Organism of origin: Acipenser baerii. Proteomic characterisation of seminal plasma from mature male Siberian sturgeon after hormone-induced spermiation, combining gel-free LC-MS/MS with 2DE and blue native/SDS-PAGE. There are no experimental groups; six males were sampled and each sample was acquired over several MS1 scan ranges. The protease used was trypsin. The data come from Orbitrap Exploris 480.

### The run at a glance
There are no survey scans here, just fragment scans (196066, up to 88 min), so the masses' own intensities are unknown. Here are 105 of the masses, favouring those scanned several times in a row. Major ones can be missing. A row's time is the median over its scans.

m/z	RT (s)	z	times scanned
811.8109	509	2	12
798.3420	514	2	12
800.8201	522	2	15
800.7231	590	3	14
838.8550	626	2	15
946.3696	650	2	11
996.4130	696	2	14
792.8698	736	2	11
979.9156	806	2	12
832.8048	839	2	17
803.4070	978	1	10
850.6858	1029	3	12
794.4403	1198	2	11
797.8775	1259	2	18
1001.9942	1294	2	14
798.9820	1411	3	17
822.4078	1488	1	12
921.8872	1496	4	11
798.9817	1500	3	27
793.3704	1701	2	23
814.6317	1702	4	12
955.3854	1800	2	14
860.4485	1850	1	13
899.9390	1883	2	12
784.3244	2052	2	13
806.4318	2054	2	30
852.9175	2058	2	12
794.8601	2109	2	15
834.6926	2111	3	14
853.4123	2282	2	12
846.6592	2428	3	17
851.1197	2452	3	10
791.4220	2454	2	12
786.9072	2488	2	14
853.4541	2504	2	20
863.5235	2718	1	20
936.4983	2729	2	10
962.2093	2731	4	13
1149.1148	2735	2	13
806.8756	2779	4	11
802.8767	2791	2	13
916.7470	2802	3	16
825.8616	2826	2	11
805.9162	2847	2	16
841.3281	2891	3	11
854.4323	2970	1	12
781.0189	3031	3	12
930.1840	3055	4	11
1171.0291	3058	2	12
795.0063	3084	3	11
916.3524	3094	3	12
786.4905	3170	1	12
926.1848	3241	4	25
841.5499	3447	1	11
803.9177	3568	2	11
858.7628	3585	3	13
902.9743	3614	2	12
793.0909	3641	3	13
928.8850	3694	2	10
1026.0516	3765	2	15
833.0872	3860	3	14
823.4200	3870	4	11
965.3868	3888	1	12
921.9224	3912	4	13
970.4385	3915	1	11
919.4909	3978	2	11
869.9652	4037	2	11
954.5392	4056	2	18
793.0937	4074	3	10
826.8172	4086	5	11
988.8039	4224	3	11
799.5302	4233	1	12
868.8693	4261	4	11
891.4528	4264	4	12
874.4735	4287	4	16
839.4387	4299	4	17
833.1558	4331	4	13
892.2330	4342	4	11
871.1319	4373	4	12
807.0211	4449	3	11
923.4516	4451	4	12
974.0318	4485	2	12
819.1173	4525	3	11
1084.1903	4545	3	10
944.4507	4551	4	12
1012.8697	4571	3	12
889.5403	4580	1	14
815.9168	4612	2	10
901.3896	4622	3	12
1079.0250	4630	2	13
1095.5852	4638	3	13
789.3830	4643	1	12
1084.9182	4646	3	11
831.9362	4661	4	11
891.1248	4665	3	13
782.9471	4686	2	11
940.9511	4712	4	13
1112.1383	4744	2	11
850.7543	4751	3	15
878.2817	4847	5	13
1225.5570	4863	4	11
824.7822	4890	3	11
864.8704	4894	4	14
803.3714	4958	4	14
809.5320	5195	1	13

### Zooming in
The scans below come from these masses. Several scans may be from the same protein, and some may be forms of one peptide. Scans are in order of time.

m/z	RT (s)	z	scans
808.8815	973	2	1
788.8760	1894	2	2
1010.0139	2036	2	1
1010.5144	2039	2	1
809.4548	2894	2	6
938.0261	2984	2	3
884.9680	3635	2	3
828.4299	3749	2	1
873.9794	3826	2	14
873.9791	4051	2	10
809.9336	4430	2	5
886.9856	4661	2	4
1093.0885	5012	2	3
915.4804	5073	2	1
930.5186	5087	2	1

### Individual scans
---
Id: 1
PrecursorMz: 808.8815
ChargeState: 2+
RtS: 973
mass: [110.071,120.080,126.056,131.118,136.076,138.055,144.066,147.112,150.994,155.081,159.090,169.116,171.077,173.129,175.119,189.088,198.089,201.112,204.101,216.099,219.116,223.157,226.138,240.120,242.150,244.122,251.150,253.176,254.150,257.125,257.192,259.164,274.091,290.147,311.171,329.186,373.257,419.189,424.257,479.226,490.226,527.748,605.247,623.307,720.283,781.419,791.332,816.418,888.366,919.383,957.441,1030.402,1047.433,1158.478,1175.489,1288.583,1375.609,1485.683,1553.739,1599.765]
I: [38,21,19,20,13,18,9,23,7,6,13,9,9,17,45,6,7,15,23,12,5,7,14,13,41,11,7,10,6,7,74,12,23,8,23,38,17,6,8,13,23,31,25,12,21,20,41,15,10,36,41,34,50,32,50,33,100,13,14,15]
Sequence: IQSLQQQADDAEDR, 0.99
Source protein: Tropomyosin alpha-4 chain-like isoform X2 (Tpm4, A0AAD8CKX4, Acipenser oxyrinchus)
Peak annotations: 175.119 [y1] | 198.089 [internal QS-18] | 216.099 [internal QS] | 242.150 [b2] | 257.125 [internal QQ] | 290.147 [y2] | 311.171 [b3-18] | 329.186 [b3] | 419.189 [y3] | 424.257 [b4-18] | 490.226 [y4] | 605.247 [y5] | 720.283 [y6] | 919.383 [y8] | 1030.402 [y9-17] | 1047.433 [y9] | 1158.478 [y10-17] | 1175.489 [y10] | 1288.583 [y11] | 1375.609 [y12] | 1485.683 [y13-18]

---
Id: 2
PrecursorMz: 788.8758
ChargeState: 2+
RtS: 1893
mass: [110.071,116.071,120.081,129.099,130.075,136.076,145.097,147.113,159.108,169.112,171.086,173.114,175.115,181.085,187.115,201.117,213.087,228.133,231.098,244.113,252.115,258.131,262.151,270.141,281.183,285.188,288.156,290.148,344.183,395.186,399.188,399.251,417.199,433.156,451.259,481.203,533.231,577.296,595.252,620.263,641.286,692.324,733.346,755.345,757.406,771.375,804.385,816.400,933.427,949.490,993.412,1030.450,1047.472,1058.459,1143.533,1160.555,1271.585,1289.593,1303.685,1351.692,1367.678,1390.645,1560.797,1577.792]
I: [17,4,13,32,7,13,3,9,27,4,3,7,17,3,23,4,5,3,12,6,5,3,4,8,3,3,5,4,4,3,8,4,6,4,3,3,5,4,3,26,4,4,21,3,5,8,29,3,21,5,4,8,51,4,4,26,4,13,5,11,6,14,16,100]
Sequence: SVTELNEALSNEDR, 0.99
Source protein: 14-3-3 protein eta isoform X2 (ywhag1, A0AAD8FT99, Acipenser oxyrinchus)
Peak annotations: 270.141 [b3-18] | 288.156 [b3] | 290.148 [y2] | 344.183 [internal TEL] | 399.188 [b4-18] | 417.199 [b4] | 533.231 [y4] | 620.263 [y5] | 733.346 [y6] | 804.385 [y7] | 933.427 [y8] | 1030.450 [y9-17] | 1047.472 [y9] | 1143.533 [y10-17] | 1160.555 [y10] | 1271.585 [y11-18] | 1289.593 [y11] | 1390.645 [y12]

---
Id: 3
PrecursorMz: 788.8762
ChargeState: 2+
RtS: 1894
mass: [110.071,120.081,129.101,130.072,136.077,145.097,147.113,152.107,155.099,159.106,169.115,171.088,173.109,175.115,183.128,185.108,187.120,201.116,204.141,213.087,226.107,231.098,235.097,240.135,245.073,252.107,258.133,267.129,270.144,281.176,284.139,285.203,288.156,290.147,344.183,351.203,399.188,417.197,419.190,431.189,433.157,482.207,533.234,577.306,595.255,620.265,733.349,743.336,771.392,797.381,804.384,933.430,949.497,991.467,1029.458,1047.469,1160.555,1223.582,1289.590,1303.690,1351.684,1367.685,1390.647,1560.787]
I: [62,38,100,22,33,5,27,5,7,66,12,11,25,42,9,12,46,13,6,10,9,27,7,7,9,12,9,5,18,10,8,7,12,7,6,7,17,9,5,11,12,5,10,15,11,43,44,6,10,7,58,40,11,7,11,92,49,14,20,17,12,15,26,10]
The same precursor as scan 2 and at about the same time. Shared peaks include that scan's y5, y6, y7, y8, y9, y10, y11 and y12.
Sequence: SVTELNEALSNEDR, 0.99
Source protein: 14-3-3 protein eta isoform X2 (ywhag1, A0AAD8FT99, Acipenser oxyrinchus)
Peak annotations: 270.144 [b3-18] | 288.156 [b3] | 290.147 [y2] | 344.183 [internal TEL] | 399.188 [b4-18] | 417.197 [b4] | 419.190 [y3] | 533.234 [y4] | 620.265 [y5] | 733.349 [y6] | 804.384 [y7] | 933.430 [y8] | 1029.458 [y9-18] | 1047.469 [y9] | 1160.555 [y10] | 1289.590 [y11] | 1390.647 [y12]

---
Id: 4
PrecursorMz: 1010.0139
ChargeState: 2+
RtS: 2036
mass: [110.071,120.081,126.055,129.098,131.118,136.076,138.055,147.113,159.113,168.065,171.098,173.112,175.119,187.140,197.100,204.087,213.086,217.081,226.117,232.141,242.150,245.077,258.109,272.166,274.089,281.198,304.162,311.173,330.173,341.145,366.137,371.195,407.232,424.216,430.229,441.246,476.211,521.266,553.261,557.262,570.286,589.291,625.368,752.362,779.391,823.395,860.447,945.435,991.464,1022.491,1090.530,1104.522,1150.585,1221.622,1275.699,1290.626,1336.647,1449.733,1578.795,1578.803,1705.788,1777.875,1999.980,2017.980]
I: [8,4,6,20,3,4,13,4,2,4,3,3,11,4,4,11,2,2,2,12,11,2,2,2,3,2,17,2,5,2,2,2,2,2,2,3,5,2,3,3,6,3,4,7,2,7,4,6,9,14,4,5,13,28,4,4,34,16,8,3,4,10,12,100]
Sequence: LQAQELN[+0.9840]AKAQAYLEDGR, 0.99
Source protein: Type-4 ice-structuring protein LS-12-like (AOXY_G28170, A0AAD8CN97, Acipenser oxyrinchus)
Peak annotations: 136.076 [imm(Y)] | 175.119 [y1] | 232.141 [y2] | 242.150 [b2] | 371.195 [internal QEL] | 424.216 [b4-17] | 441.246 [b4] | 476.211 [y4] | 553.261 [b5-17] | 570.286 [b5] | 589.291 [y5] | 752.362 [y6] | 823.395 [y7] | 1022.491 [y9] | 1150.585 [y10] | 1221.622 [y11] | 1336.647 [y12] | 1449.733 [y13] | 1777.875 [y16]

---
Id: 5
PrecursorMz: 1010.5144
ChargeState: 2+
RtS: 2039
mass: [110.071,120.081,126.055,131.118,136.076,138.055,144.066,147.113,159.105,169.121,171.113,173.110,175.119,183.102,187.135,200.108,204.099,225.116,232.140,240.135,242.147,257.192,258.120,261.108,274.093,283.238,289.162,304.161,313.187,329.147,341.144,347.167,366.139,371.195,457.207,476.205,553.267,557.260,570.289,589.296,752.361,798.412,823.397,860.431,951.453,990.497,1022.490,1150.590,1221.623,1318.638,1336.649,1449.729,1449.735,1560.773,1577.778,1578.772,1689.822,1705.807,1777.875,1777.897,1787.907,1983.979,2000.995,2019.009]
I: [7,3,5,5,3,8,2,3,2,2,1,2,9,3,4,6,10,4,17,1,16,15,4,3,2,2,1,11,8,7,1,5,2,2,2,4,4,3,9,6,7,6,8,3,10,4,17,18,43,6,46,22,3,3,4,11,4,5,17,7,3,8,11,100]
Sequence: LQAQELN[+0.9840]AKAQAYLEDGR selected as M+1, 0.90
Source protein: Type-4 ice-structuring protein LS-12-like (AOXY_G28170, A0AAD8CN97, Acipenser oxyrinchus)
Peak annotations: 136.076 [imm(Y)] | 175.119 [y1] | 232.140 [y2] | 242.147 [b2] | 313.187 [b3] | 329.147 [internal AQE] | 347.167 [y3] | 371.195 [internal QEL] | 457.207 [internal QAQE] | 476.205 [y4] | 553.267 [b5-17] | 570.289 [b5] | 589.296 [y5] | 752.361 [y6] | 823.397 [y7] | 951.453 [y8] | 1022.490 [y9] | 1150.590 [y10] | 1221.623 [y11] | 1318.638 [y12-18] | 1336.649 [y12] | 1449.735 [y13] | 1560.773 [y14-18] | 1578.772 [y14] | 1689.822 [y15-17] | 1777.875 [y16] | 2019.009 [precursor]

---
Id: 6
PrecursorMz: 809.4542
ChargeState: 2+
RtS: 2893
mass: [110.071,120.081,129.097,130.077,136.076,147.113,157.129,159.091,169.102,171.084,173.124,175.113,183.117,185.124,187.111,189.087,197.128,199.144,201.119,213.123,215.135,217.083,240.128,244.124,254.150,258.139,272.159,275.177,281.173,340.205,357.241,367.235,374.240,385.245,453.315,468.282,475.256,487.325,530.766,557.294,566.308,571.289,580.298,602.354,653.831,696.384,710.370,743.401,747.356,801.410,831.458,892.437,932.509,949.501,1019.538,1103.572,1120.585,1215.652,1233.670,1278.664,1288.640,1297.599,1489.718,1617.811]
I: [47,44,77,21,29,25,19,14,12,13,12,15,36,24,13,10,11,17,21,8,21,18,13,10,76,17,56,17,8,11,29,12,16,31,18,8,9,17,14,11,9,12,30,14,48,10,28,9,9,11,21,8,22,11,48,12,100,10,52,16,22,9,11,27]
Sequence: LSALLTSTTQDLVQK, 0.99
Source protein: Type-4 ice-structuring protein LS-12-like (AOXY_G28170, A0AAD8CN97, Acipenser oxyrinchus)
Peak annotations: 147.113 [y1] | 254.150 [b3-18] | 272.159 [b3] | 367.235 [b4-18] | 374.240 [y3] | 385.245 [b4] | 487.325 [y4] | 602.354 [y5] | 831.458 [y7] | 932.509 [y8] | 1019.538 [y9] | 1120.585 [y10] | 1215.652 [y11-18] | 1233.670 [y11]

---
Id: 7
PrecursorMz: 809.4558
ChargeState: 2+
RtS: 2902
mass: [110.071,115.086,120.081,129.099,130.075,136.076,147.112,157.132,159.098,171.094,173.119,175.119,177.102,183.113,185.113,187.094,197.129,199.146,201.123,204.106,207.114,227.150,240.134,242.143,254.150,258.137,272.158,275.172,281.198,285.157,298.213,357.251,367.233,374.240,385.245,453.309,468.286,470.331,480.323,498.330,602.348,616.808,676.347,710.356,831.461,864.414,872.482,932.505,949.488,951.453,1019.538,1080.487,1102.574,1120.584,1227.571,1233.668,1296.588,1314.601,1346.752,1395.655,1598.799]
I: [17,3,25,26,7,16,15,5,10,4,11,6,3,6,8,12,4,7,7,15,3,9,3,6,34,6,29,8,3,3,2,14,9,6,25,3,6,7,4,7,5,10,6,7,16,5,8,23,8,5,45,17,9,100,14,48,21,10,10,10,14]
Same precursor as scan 6 and at about the same time. Shared peaks include that scan's y1, y3, y5, y7, y8, y9, y10 and y11.
Sequence: LSALLTSTTQDLVQK, 0.99
Source protein: Type-4 ice-structuring protein LS-12-like (AOXY_G28170, A0AAD8CN97, Acipenser oxyrinchus)
Peak annotations: 147.112 [y1] | 183.113 [b2-18] | 201.123 [b2] | 254.150 [b3-18] | 272.158 [b3] | 275.172 [y2] | 298.213 [internal ALL] | 357.251 [a4] | 367.233 [b4-18] | 374.240 [y3] | 385.245 [b4] | 470.331 [a5] | 480.323 [b5-18] | 498.330 [b5] | 602.348 [y5] | 831.461 [y7] | 932.505 [y8] | 1019.538 [y9] | 1102.574 [y10-18] | 1120.584 [y10] | 1233.668 [y11] | 1346.752 [y12]

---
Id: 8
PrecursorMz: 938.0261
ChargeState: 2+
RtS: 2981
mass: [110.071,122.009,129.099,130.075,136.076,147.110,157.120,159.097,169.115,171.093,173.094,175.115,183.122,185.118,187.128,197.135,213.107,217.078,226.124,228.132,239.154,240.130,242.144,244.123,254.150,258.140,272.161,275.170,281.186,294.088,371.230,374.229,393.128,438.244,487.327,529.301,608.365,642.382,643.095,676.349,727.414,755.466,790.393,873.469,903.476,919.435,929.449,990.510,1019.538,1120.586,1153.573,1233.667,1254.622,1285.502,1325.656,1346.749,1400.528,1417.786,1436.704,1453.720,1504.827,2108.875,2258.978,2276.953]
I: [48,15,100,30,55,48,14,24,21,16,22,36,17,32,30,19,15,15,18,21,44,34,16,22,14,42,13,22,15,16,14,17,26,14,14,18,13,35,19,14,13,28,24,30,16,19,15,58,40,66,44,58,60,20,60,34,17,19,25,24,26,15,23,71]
Compared with scan 7, this peptide measures about 257.14 Da heavier. The peaks in common include scan 7's y2, y9, y10, y11 and y12. Moved by the same mass: that scan's b3 to 529.301 (b5 here), b4 to 642.382 (b6 here), b5 to 755.466 (b7 here).
Sequence: KELSALLTSTTQDLVQK, 0.99
Source protein: Type-4 ice-structuring protein LS-12-like (AOXY_G28170, A0AAD8CN97, Acipenser oxyrinchus)
Peak annotations: 240.130 [b2-18] | 254.150 [internal LSA-18] | 258.140 [b2] | 272.161 [internal LSA] | 275.170 [y2] | 371.230 [b3] | 487.327 [y4] | 529.301 [b5] | 642.382 [b6] | 755.466 [b7] | 1019.538 [y9] | 1120.586 [y10] | 1233.667 [y11] | 1346.749 [y12] | 1417.786 [y13] | 1504.827 [y14]

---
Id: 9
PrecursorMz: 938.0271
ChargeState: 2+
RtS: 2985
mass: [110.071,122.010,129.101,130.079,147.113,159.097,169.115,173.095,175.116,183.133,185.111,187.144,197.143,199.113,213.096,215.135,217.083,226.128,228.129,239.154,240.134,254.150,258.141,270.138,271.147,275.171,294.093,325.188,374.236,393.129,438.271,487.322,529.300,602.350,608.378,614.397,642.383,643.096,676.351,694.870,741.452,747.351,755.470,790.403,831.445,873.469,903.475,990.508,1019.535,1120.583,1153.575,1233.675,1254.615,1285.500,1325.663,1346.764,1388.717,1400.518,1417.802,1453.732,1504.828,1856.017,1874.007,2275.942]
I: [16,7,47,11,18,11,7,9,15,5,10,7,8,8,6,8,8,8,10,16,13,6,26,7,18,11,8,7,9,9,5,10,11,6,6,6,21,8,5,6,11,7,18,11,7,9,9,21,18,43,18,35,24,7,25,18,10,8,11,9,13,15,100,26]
Same precursor as scan 8 and at about the same time. Recurring here: scan 8's y2, y4, y9, y10, y11, y12, y13 and y14.
Sequence: KELSALLTSTTQDLVQK, 0.99
Source protein: Type-4 ice-structuring protein LS-12-like (AOXY_G28170, A0AAD8CN97, Acipenser oxyrinchus)
Peak annotations: 129.101 [y1-18] | 147.113 [y1] | 240.134 [b2-18] | 258.141 [b2] | 275.171 [y2] | 374.236 [y3] | 487.322 [y4] | 529.300 [b5] | 602.350 [y5] | 642.383 [b6] | 694.870 [b13^2] | 755.470 [b7] | 831.445 [y7] | 1019.535 [y9] | 1120.583 [y10] | 1233.675 [y11] | 1346.764 [y12] | 1388.717 [b13] | 1417.802 [y13] | 1504.828 [y14]

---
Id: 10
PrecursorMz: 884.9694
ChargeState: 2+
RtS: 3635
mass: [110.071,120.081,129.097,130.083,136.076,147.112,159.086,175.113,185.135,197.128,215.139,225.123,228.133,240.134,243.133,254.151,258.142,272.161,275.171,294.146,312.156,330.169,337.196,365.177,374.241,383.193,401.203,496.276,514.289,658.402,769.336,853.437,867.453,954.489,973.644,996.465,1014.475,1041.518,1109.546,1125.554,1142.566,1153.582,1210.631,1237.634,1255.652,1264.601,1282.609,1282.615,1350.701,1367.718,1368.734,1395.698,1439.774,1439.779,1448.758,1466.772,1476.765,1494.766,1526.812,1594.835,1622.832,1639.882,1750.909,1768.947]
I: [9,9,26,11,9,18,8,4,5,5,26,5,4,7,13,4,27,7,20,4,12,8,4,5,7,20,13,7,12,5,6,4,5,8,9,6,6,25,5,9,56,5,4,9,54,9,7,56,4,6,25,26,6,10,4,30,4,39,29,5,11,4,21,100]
Compared with scan 9, the neutral mass is about 106.12 Da lighter. Shared peaks include that scan's y1, y2 and y3. Moved by the same mass: scan 9's b13 to 1282.615 (b12 here).
Sequence: ELSALLTSTTQDLVQK with a sodium ion in place of a proton (+21.982 Da) (unlocalised), 0.90
Source protein: Type-4 ice-structuring protein LS-12-like (AOXY_G28170, A0AAD8CN97, Acipenser oxyrinchus)
Peak annotations: 147.112 [y1] | 215.139 [a2] | 225.123 [b2-18] | 228.133 [internal VQ] | 243.133 [b2] | 254.151 [internal LSA-18] | 258.142 [y2-17] | 272.161 [internal LSA] | 275.171 [y2] | 312.156 [b3-18] | 330.169 [b3] | 374.241 [y3] | 383.193 [b4-18] | 401.203 [b4] | 496.276 [b5-18] | 514.289 [b5] | 853.437 [y7] | 954.489 [y8] | 1041.518 [y9] | 1142.566 [y10] | 1237.634 [y11-18] | 1255.652 [y11] | 1264.601 [b12-18] | 1282.615 [b12] | 1368.734 [y12] | 1395.698 [b13] | 1439.774 [y13] | 1466.772 [a14] | 1476.765 [b14-18] | 1494.766 [b14] | 1526.812 [y14] | 1594.835 [a15] | 1622.832 [b15] | 1639.882 [y15]

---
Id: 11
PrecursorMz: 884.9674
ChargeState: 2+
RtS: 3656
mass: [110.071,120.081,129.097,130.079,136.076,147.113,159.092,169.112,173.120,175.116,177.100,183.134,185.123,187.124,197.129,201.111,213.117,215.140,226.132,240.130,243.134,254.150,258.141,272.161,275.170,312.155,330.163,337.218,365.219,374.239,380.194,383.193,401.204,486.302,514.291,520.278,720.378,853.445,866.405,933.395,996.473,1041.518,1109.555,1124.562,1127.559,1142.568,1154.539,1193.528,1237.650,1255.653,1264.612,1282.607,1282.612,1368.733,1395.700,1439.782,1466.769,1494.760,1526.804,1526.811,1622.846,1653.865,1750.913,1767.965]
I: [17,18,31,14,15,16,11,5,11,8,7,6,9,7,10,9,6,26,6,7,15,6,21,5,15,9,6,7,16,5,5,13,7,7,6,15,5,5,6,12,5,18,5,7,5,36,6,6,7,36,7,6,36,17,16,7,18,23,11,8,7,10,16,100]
Same precursor as scan 10 and at about the same time. Recurring here: scan 10's y3, y7, y9, y10, y11, y12, y13 and y14.
Sequence: ELSALLTSTTQDLVQK plus a sodium ion in place of a proton (+21.982 Da), site not determined, 0.90
Source protein: Type-4 ice-structuring protein LS-12-like (AOXY_G28170, A0AAD8CN97, Acipenser oxyrinchus)
Peak annotations: 147.113 [y1] | 215.140 [a2] | 243.134 [b2] | 254.150 [internal LSA-18] | 258.141 [y2-17] | 272.161 [internal LSA] | 275.170 [y2] | 312.155 [b3-18] | 330.163 [b3] | 374.239 [y3] | 383.193 [b4-18] | 401.204 [b4] | 514.291 [b5] | 853.445 [y7] | 1041.518 [y9] | 1124.562 [y10-18] | 1142.568 [y10] | 1237.650 [y11-18] | 1255.653 [y11] | 1264.612 [b12-18] | 1282.612 [b12] | 1368.733 [y12] | 1395.700 [b13] | 1439.782 [y13] | 1466.769 [a14] | 1494.760 [b14] | 1526.804 [y14]

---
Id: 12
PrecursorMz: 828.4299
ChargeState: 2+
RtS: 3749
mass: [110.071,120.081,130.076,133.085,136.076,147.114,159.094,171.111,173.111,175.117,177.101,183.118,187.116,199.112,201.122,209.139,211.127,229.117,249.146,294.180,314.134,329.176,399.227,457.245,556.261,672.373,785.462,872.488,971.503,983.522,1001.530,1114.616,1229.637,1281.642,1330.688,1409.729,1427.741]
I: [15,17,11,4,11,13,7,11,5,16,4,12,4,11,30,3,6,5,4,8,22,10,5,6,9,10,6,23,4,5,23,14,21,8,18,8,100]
Sequence: EVPTDLESLSKYFK, 0.99
Source protein: Type-4 ice-structuring protein LS-12-like (AOXY_G28170, A0AAD8CN97, Acipenser oxyrinchus)
Peak annotations: 120.081 [imm(F)] | 136.076 [imm(Y)] | 147.114 [y1] | 201.122 [a2] | 229.117 [b2] | 294.180 [y2] | 314.134 [internal PTD] | 457.245 [y3] | 556.261 [internal PTDLE] | 672.373 [y5] | 785.462 [y6] | 872.488 [y7] | 983.522 [y8-18] | 1001.530 [y8] | 1114.616 [y9] | 1229.637 [y10] | 1330.688 [y11] | 1409.729 [y12-18] | 1427.741 [y12]

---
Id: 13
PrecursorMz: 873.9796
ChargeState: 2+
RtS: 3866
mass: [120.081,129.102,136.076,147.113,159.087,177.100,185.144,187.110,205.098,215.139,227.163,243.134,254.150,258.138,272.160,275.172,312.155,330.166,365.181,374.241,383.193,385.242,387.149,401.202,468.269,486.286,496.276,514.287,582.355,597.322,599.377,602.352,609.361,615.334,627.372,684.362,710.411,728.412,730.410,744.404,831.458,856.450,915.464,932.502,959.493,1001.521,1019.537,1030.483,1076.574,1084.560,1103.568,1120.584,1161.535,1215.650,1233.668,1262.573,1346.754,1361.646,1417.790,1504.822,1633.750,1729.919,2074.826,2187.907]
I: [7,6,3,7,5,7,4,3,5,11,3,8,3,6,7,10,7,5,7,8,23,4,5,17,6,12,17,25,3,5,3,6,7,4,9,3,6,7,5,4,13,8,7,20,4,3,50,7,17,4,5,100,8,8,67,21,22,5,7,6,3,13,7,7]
Compared with scan 11, this peptide measures about 21.98 Da lighter. Shared peaks include that scan's b2, b3, b4, b5, y1, y2 and y3. Shifted by that mass: scan 11's y7 to 831.458, y9 to 1019.537, y10 to 1120.584, y11 to 1233.668, y12 to 1346.754.
Sequence: ELSALLTSTTQDLVQK, 0.99
Source protein: Type-4 ice-structuring protein LS-12-like (AOXY_G28170, A0AAD8CN97, Acipenser oxyrinchus)
Peak annotations: 129.102 [y1-18] | 147.113 [y1] | 215.139 [a2] | 243.134 [b2] | 254.150 [internal LSA-18] | 272.160 [internal LSA] | 275.172 [y2] | 312.155 [b3-18] | 330.166 [b3] | 374.241 [y3] | 383.193 [b4-18] | 385.242 [internal LSAL] | 401.202 [b4] | 496.276 [b5-18] | 514.287 [b5] | 599.377 [a6] | 602.352 [y5] | 609.361 [b6-18] | 627.372 [b6] | 710.411 [b7-18] | 728.412 [b7] | 730.410 [y6] | 744.404 [y14-17^2] | 831.458 [y7] | 932.502 [y8] | 1001.521 [y9-18] | 1019.537 [y9] | 1103.568 [y10-17] | 1120.584 [y10] | 1215.650 [y11-18] | 1233.668 [y11] | 1346.754 [y12] | 1417.790 [y13] | 1504.822 [y14]

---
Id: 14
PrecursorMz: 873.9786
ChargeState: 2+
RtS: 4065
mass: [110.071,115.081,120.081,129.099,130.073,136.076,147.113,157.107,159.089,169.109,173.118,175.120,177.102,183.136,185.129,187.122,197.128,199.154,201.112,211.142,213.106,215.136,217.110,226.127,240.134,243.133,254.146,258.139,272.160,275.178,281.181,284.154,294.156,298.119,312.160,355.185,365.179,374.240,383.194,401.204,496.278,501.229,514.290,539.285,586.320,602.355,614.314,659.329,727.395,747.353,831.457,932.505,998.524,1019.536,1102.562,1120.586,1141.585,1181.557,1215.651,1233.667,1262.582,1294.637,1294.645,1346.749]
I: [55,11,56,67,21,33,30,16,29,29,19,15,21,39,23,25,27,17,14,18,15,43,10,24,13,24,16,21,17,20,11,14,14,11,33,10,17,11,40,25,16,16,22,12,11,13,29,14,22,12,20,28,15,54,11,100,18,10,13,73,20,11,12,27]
Same precursor as scan 13, but 3 min later. Recurring here: that scan's y3, y5, y7, y8, y9, y10, y11 and y12.
Sequence: ELSALLTSTTQDLVQK, 0.99
Source protein: Type-4 ice-structuring protein LS-12-like (AOXY_G28170, A0AAD8CN97, Acipenser oxyrinchus)
Peak annotations: 147.113 [y1] | 215.136 [a2] | 243.133 [b2] | 272.160 [internal LSA] | 312.160 [b3-18] | 374.240 [y3] | 383.194 [b4-18] | 401.204 [b4] | 496.278 [b5-18] | 514.290 [b5] | 602.355 [y5] | 831.457 [y7] | 932.505 [y8] | 1019.536 [y9] | 1120.586 [y10] | 1215.651 [y11-18] | 1233.667 [y11] | 1346.749 [y12]

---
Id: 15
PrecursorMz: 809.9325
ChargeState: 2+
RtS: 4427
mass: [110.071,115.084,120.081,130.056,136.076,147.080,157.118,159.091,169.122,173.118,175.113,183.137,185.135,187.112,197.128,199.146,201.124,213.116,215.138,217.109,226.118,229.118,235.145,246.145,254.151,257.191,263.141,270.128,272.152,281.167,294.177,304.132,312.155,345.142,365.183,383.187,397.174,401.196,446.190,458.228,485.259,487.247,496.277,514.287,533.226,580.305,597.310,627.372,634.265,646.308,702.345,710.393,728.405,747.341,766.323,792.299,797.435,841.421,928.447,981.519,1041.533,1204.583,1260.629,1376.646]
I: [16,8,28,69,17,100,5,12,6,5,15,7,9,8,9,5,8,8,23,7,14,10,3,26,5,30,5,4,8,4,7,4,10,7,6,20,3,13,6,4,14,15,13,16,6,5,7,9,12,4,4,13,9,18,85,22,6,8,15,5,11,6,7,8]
Compared with scan 14, this peptide measures about 128.09 Da lighter. Recurring here: that scan's b4 and b5. Moved by the same mass: scan 14's y3 to 246.145 (y2 here).
Sequence: ELSALLTSTTQDLVQ, 0.90
Source protein: Type-4 ice-structuring protein LS-12-like (AOXY_G28170, A0AAD8CN97, Acipenser oxyrinchus)
Peak annotations: 215.138 [a2] | 229.118 [y2-17] | 246.145 [y2] | 312.155 [b3-18] | 383.187 [b4-18] | 401.196 [b4] | 496.277 [b5-18] | 514.287 [b5] | 627.372 [b6] | 728.405 [b7] | 797.435 [b8-18] | 1260.629 [b12]

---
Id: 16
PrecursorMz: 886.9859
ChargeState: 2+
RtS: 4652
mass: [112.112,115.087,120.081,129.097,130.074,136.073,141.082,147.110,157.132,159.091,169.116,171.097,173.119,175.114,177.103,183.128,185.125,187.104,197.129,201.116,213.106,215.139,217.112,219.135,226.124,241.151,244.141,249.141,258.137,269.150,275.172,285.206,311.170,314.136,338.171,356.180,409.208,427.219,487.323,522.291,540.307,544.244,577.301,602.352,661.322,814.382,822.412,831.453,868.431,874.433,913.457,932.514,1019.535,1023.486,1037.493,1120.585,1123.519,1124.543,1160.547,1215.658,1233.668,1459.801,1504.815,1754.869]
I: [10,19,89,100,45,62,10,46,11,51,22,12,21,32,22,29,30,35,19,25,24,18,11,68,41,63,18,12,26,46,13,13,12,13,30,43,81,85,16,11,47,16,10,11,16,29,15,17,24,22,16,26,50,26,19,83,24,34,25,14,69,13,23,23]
Compared with scan 13, this peptide measures about 26.01 Da heavier. Shared peaks include scan 13's y2, y5, y7, y9, y10, y11 and y14. Moved by the same mass: that scan's b2 to 269.150, b3 to 356.180, b4 to 427.219, b5 to 540.307.
Sequence: [+26.0157]-ELSALLTSTTQDLVQK, 0.90
Source protein: Type-4 ice-structuring protein LS-12-like (AOXY_G28170, A0AAD8CN97, Acipenser oxyrinchus)
Peak annotations: 269.150 [b2] | 275.172 [y2] | 338.171 [b3-18] | 356.180 [b3] | 409.208 [b4-18] | 427.219 [b4] | 487.323 [y4] | 522.291 [b5-18] | 540.307 [b5] | 602.352 [y5] | 831.453 [y7] | 1019.535 [y9] | 1120.585 [y10] | 1215.658 [y11-18] | 1233.668 [y11] | 1504.815 [y14]

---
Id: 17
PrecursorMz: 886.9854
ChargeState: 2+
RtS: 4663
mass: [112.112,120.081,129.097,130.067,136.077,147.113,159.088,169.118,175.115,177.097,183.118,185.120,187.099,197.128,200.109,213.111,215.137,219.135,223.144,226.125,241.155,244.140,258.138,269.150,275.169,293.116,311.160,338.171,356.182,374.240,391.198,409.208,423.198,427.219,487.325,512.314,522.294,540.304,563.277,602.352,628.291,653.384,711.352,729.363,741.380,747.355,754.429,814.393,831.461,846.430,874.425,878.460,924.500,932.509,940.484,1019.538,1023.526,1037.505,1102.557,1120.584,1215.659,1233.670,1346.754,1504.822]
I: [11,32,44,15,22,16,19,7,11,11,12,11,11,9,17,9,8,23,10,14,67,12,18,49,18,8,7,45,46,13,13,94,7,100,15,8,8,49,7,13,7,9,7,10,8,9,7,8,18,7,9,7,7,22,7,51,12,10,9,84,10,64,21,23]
The same precursor as scan 16 and at about the same time. Shared peaks include scan 16's y2, y4, y5, y7, y9, y10, y11 and y14.
Sequence: [+26.0157]-ELSALLTSTTQDLVQK, 0.90
Source protein: Type-4 ice-structuring protein LS-12-like (AOXY_G28170, A0AAD8CN97, Acipenser oxyrinchus)
Peak annotations: 147.113 [y1] | 241.155 [a2] | 269.150 [b2] | 275.169 [y2] | 338.171 [b3-18] | 356.182 [b3] | 374.240 [y3] | 409.208 [b4-18] | 427.219 [b4] | 487.325 [y4] | 522.294 [b5-18] | 540.304 [b5] | 602.352 [y5] | 653.384 [b6] | 754.429 [b7] | 831.461 [y7] | 924.500 [b9-18] | 932.509 [y8] | 1019.538 [y9] | 1120.584 [y10] | 1215.659 [y11-18] | 1233.670 [y11] | 1346.754 [y12] | 1504.822 [y14]

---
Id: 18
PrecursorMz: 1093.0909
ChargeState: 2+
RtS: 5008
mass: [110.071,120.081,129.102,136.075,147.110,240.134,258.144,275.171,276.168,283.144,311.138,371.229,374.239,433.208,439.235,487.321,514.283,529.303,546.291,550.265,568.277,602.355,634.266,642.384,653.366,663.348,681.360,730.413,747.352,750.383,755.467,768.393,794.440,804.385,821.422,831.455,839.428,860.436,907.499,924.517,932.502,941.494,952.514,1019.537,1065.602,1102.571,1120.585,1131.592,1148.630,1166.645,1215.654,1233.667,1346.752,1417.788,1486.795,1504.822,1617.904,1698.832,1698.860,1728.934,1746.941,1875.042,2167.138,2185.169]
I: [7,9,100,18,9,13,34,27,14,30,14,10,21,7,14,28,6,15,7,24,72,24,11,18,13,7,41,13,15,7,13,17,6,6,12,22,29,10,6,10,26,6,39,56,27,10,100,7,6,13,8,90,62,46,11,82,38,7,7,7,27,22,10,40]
Compared with scan 9, this peptide measures about 310.13 Da heavier. Recurring here: that scan's y5, y7, y9, y10, y11, y12, y13 and y14. Shifted by that mass: scan 9's b2 to 568.277 (b4 here), b5 to 839.428 (b7 here), b6 to 952.514 (b8 here), b7 to 1065.602 (b9 here), b13 to 1698.860 (b15 here).
Sequence: YFKELSALLTSTTQDLVQK, 0.99
Source protein: Type-4 ice-structuring protein LS-12-like (AOXY_G28170, A0AAD8CN97, Acipenser oxyrinchus)
Peak annotations: 120.081 [imm(F)] | 129.102 [y1-18] | 136.075 [imm(Y)] | 147.110 [y1] | 258.144 [y2-17] | 275.171 [y2] | 283.144 [a2] | 311.138 [b2] | 371.229 [internal KEL] | 374.239 [y3] | 439.235 [b3] | 487.321 [y4] | 550.265 [b4-18] | 568.277 [b4] | 602.355 [y5] | 653.366 [a5] | 663.348 [b5-18] | 681.360 [b5] | 730.413 [y6] | 750.383 [b6-18] | 768.393 [b6] | 821.422 [b7-18] | 831.455 [y7] | 839.428 [b7] | 924.517 [a8] | 932.502 [y8] | 952.514 [b8] | 1019.537 [y9] | 1065.602 [b9] | 1102.571 [y10-18] | 1120.585 [y10] | 1148.630 [b10-18] | 1166.645 [b10] | 1215.654 [y11-18] | 1233.667 [y11] | 1346.752 [y12] | 1417.788 [y13] | 1504.822 [y14] | 1617.904 [y15] | 1698.860 [b15] | 1728.934 [y16-18] | 1746.941 [y16] | 1875.042 [y17] | 2185.169 [precursor]

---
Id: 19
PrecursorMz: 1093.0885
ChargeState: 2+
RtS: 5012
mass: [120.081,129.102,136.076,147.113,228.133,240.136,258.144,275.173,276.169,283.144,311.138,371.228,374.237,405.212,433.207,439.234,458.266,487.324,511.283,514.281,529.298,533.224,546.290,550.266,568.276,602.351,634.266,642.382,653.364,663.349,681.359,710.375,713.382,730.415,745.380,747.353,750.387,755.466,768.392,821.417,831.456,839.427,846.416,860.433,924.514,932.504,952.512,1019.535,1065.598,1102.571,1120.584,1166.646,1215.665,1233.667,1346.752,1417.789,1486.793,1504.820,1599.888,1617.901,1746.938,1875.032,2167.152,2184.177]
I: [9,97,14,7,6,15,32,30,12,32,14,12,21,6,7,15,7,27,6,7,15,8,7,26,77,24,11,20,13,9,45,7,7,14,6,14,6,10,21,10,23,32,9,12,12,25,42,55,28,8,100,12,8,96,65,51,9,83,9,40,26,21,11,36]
The same precursor as scan 18 and at about the same time. Recurring here: that scan's y10, y11, y12, y13, y14, y15, y16 and y17.
Sequence: YFKELSALLTSTTQDLVQK, 0.99
Source protein: Type-4 ice-structuring protein LS-12-like (AOXY_G28170, A0AAD8CN97, Acipenser oxyrinchus)
Peak annotations: 120.081 [imm(F)] | 129.102 [y1-18] | 136.076 [imm(Y)] | 147.113 [y1] | 228.133 [internal VQ] | 258.144 [y2-17] | 275.173 [y2] | 276.169 [internal FK] | 283.144 [a2] | 311.138 [b2] | 371.228 [internal KEL] | 374.237 [y3] | 405.212 [internal FKE] | 439.234 [b3] | 487.324 [y4] | 550.266 [b4-18] | 568.276 [b4] | 602.351 [y5] | 653.364 [a5] | 663.349 [b5-18] | 681.359 [b5] | 713.382 [y6-17] | 730.415 [y6] | 750.387 [b6-18] | 768.392 [b6] | 821.417 [b7-18] | 831.456 [y7] | 839.427 [b7] | 924.514 [a8] | 932.504 [y8] | 952.512 [b8] | 1019.535 [y9] | 1065.598 [b9] | 1102.571 [y10-18] | 1120.584 [y10] | 1166.646 [b10] | 1215.665 [y11-18] | 1233.667 [y11] | 1346.752 [y12] | 1417.789 [y13] | 1504.820 [y14] | 1599.888 [y15-18] | 1617.901 [y15] | 1746.938 [y16] | 1875.032 [y17]

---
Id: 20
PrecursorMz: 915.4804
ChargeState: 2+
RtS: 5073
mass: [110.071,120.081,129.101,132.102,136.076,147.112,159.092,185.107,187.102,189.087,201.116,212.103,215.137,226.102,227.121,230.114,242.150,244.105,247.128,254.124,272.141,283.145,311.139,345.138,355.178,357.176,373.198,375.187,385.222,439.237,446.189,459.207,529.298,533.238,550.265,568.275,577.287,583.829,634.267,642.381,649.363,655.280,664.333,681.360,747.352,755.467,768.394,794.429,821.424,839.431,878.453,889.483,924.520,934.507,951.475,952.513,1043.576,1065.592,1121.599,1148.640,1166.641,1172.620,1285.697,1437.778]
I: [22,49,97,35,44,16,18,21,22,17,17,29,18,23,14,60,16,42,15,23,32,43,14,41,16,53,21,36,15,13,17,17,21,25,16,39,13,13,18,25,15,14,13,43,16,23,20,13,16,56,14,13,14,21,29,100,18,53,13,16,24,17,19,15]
Relative to scan 19, this peptide measures about 355.22 Da lighter. Recurring here: that scan's b3, b4, b5, b6, b7, b8, b9 and b10. Moved by the same mass: that scan's y5 to 247.128 (y2 here), y8 to 577.287 (y5 here), y11 to 878.453 (y8 here).
Sequence: YFKELSALLTSTTQDL, 0.99
Source protein: Type-4 ice-structuring protein LS-12-like (AOXY_G28170, A0AAD8CN97, Acipenser oxyrinchus)
Peak annotations: 120.081 [imm(F)] | 132.102 [y1] | 136.076 [imm(Y)] | 189.087 [internal TS] | 212.103 [internal TQ-18] | 215.137 [internal LT] | 230.114 [internal TQ] | 247.128 [y2] | 283.145 [a2] | 311.139 [b2] | 345.138 [internal TQD] | 357.176 [y3-18] | 375.187 [y3] | 439.237 [b3] | 446.189 [internal TTQD] | 459.207 [y4-17] | 550.265 [b4-18] | 568.275 [b4] | 577.287 [y5] | 583.829 [b10^2] | 664.333 [b5-17] | 681.360 [b5] | 747.352 [y7-18] | 768.394 [b6] | 821.424 [b7-18] | 839.431 [b7] | 878.453 [y8] | 924.520 [a8] | 934.507 [b8-18] | 952.513 [b8] | 1065.592 [b9] | 1148.640 [b10-18] | 1166.641 [b10] | 1437.778 [b13-18]

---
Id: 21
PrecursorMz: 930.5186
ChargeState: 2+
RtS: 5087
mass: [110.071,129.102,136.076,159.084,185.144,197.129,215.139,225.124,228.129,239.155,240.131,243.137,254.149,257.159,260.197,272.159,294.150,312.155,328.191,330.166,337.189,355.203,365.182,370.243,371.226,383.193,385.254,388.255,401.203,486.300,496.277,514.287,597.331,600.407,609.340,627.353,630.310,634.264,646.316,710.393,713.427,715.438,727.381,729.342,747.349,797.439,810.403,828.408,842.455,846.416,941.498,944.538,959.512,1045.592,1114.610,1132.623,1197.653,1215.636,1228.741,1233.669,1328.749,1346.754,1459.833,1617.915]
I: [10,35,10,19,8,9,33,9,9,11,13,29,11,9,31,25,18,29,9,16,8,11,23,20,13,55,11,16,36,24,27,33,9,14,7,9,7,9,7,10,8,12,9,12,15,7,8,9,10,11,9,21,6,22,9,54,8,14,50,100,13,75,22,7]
Relative to scan 13, this peptide measures about 113.08 Da heavier. Recurring here: scan 13's b2, b3, b4 and b5. Moved by the same mass: that scan's y1 to 260.197 (y2 here), y2 to 388.255 (y3 here), y5 to 715.438 (y6 here), y7 to 944.538 (y8 here), y8 to 1045.592 (y9 here).
Sequence: ELSALLTSTTQDLVQKL, 0.99
Source protein: Type-4 ice-structuring protein LS-12-like (AOXY_G28170, A0AAD8CN97, Acipenser oxyrinchus)
Peak annotations: 215.139 [a2] | 225.124 [b2-18] | 243.137 [b2] | 254.149 [internal LSA-18] | 257.159 [internal QK] | 260.197 [y2] | 272.159 [internal LSA] | 312.155 [b3-18] | 330.166 [b3] | 370.243 [y3-18] | 371.226 [y3-17] | 383.193 [b4-18] | 388.255 [y3] | 401.203 [b4] | 496.277 [b5-18] | 514.287 [b5] | 600.407 [y5] | 715.438 [y6] | 797.439 [b8-18] | 944.538 [y8] | 1045.592 [y9] | 1114.610 [y10-18] | 1132.623 [y10] | 1233.669 [y11] | 1328.749 [y12-18] | 1346.754 [y12] | 1459.833 [y13] | 1617.915 [y15]

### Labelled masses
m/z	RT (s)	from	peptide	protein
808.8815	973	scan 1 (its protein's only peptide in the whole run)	IQSLQQQADDAEDR	Tpm4 (rests on one peptide)
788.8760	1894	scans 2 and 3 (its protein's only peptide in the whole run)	SVTELNEALSNEDR	ywhag1 (rests on one peptide)
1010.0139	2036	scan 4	LQAQELN[+0.9840]AKAQAYLEDGR	Type-4 ice-structuring protein LS-12-like (A0AAD8CN97)
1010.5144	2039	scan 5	LQAQELN[+0.9840]AKAQAYLEDGR selected as M+1	Type-4 ice-structuring protein LS-12-like (A0AAD8CN97)
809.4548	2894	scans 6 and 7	LSALLTSTTQDLVQK	Type-4 ice-structuring protein LS-12-like (A0AAD8CN97)
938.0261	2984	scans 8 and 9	KELSALLTSTTQDLVQK	Type-4 ice-structuring protein LS-12-like (A0AAD8CN97)
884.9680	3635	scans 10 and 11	ELSALLTSTTQDLVQK, carrying a sodium ion in place of a proton (+21.982 Da) at an undetermined site	Type-4 ice-structuring protein LS-12-like (A0AAD8CN97)
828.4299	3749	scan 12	EVPTDLESLSKYFK	Type-4 ice-structuring protein LS-12-like (A0AAD8CN97)
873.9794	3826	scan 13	ELSALLTSTTQDLVQK	Type-4 ice-structuring protein LS-12-like (A0AAD8CN97)
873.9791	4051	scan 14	ELSALLTSTTQDLVQK	Type-4 ice-structuring protein LS-12-like (A0AAD8CN97)
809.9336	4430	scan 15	ELSALLTSTTQDLVQ	Type-4 ice-structuring protein LS-12-like (A0AAD8CN97)
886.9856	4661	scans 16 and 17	[+26.0157]-ELSALLTSTTQDLVQK	Type-4 ice-structuring protein LS-12-like (A0AAD8CN97)
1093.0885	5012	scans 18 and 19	YFKELSALLTSTTQDLVQK	Type-4 ice-structuring protein LS-12-like (A0AAD8CN97)
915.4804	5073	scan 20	YFKELSALLTSTTQDL	Type-4 ice-structuring protein LS-12-like (A0AAD8CN97)
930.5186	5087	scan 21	ELSALLTSTTQDLVQKL	Type-4 ice-structuring protein LS-12-like (A0AAD8CN97)

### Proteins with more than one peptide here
- Scans 4, 5, 6, 7, 8, 9, 10, 11, 12, 13, 14, 15, 16, 17, 18, 19, 20 and 21: 9 peptides of Type-4 ice-structuring protein LS-12-like (AOXY_G28170, A0AAD8CN97, Acipenser oxyrinchus). These scans cover residues 29-76 of its 131 residues.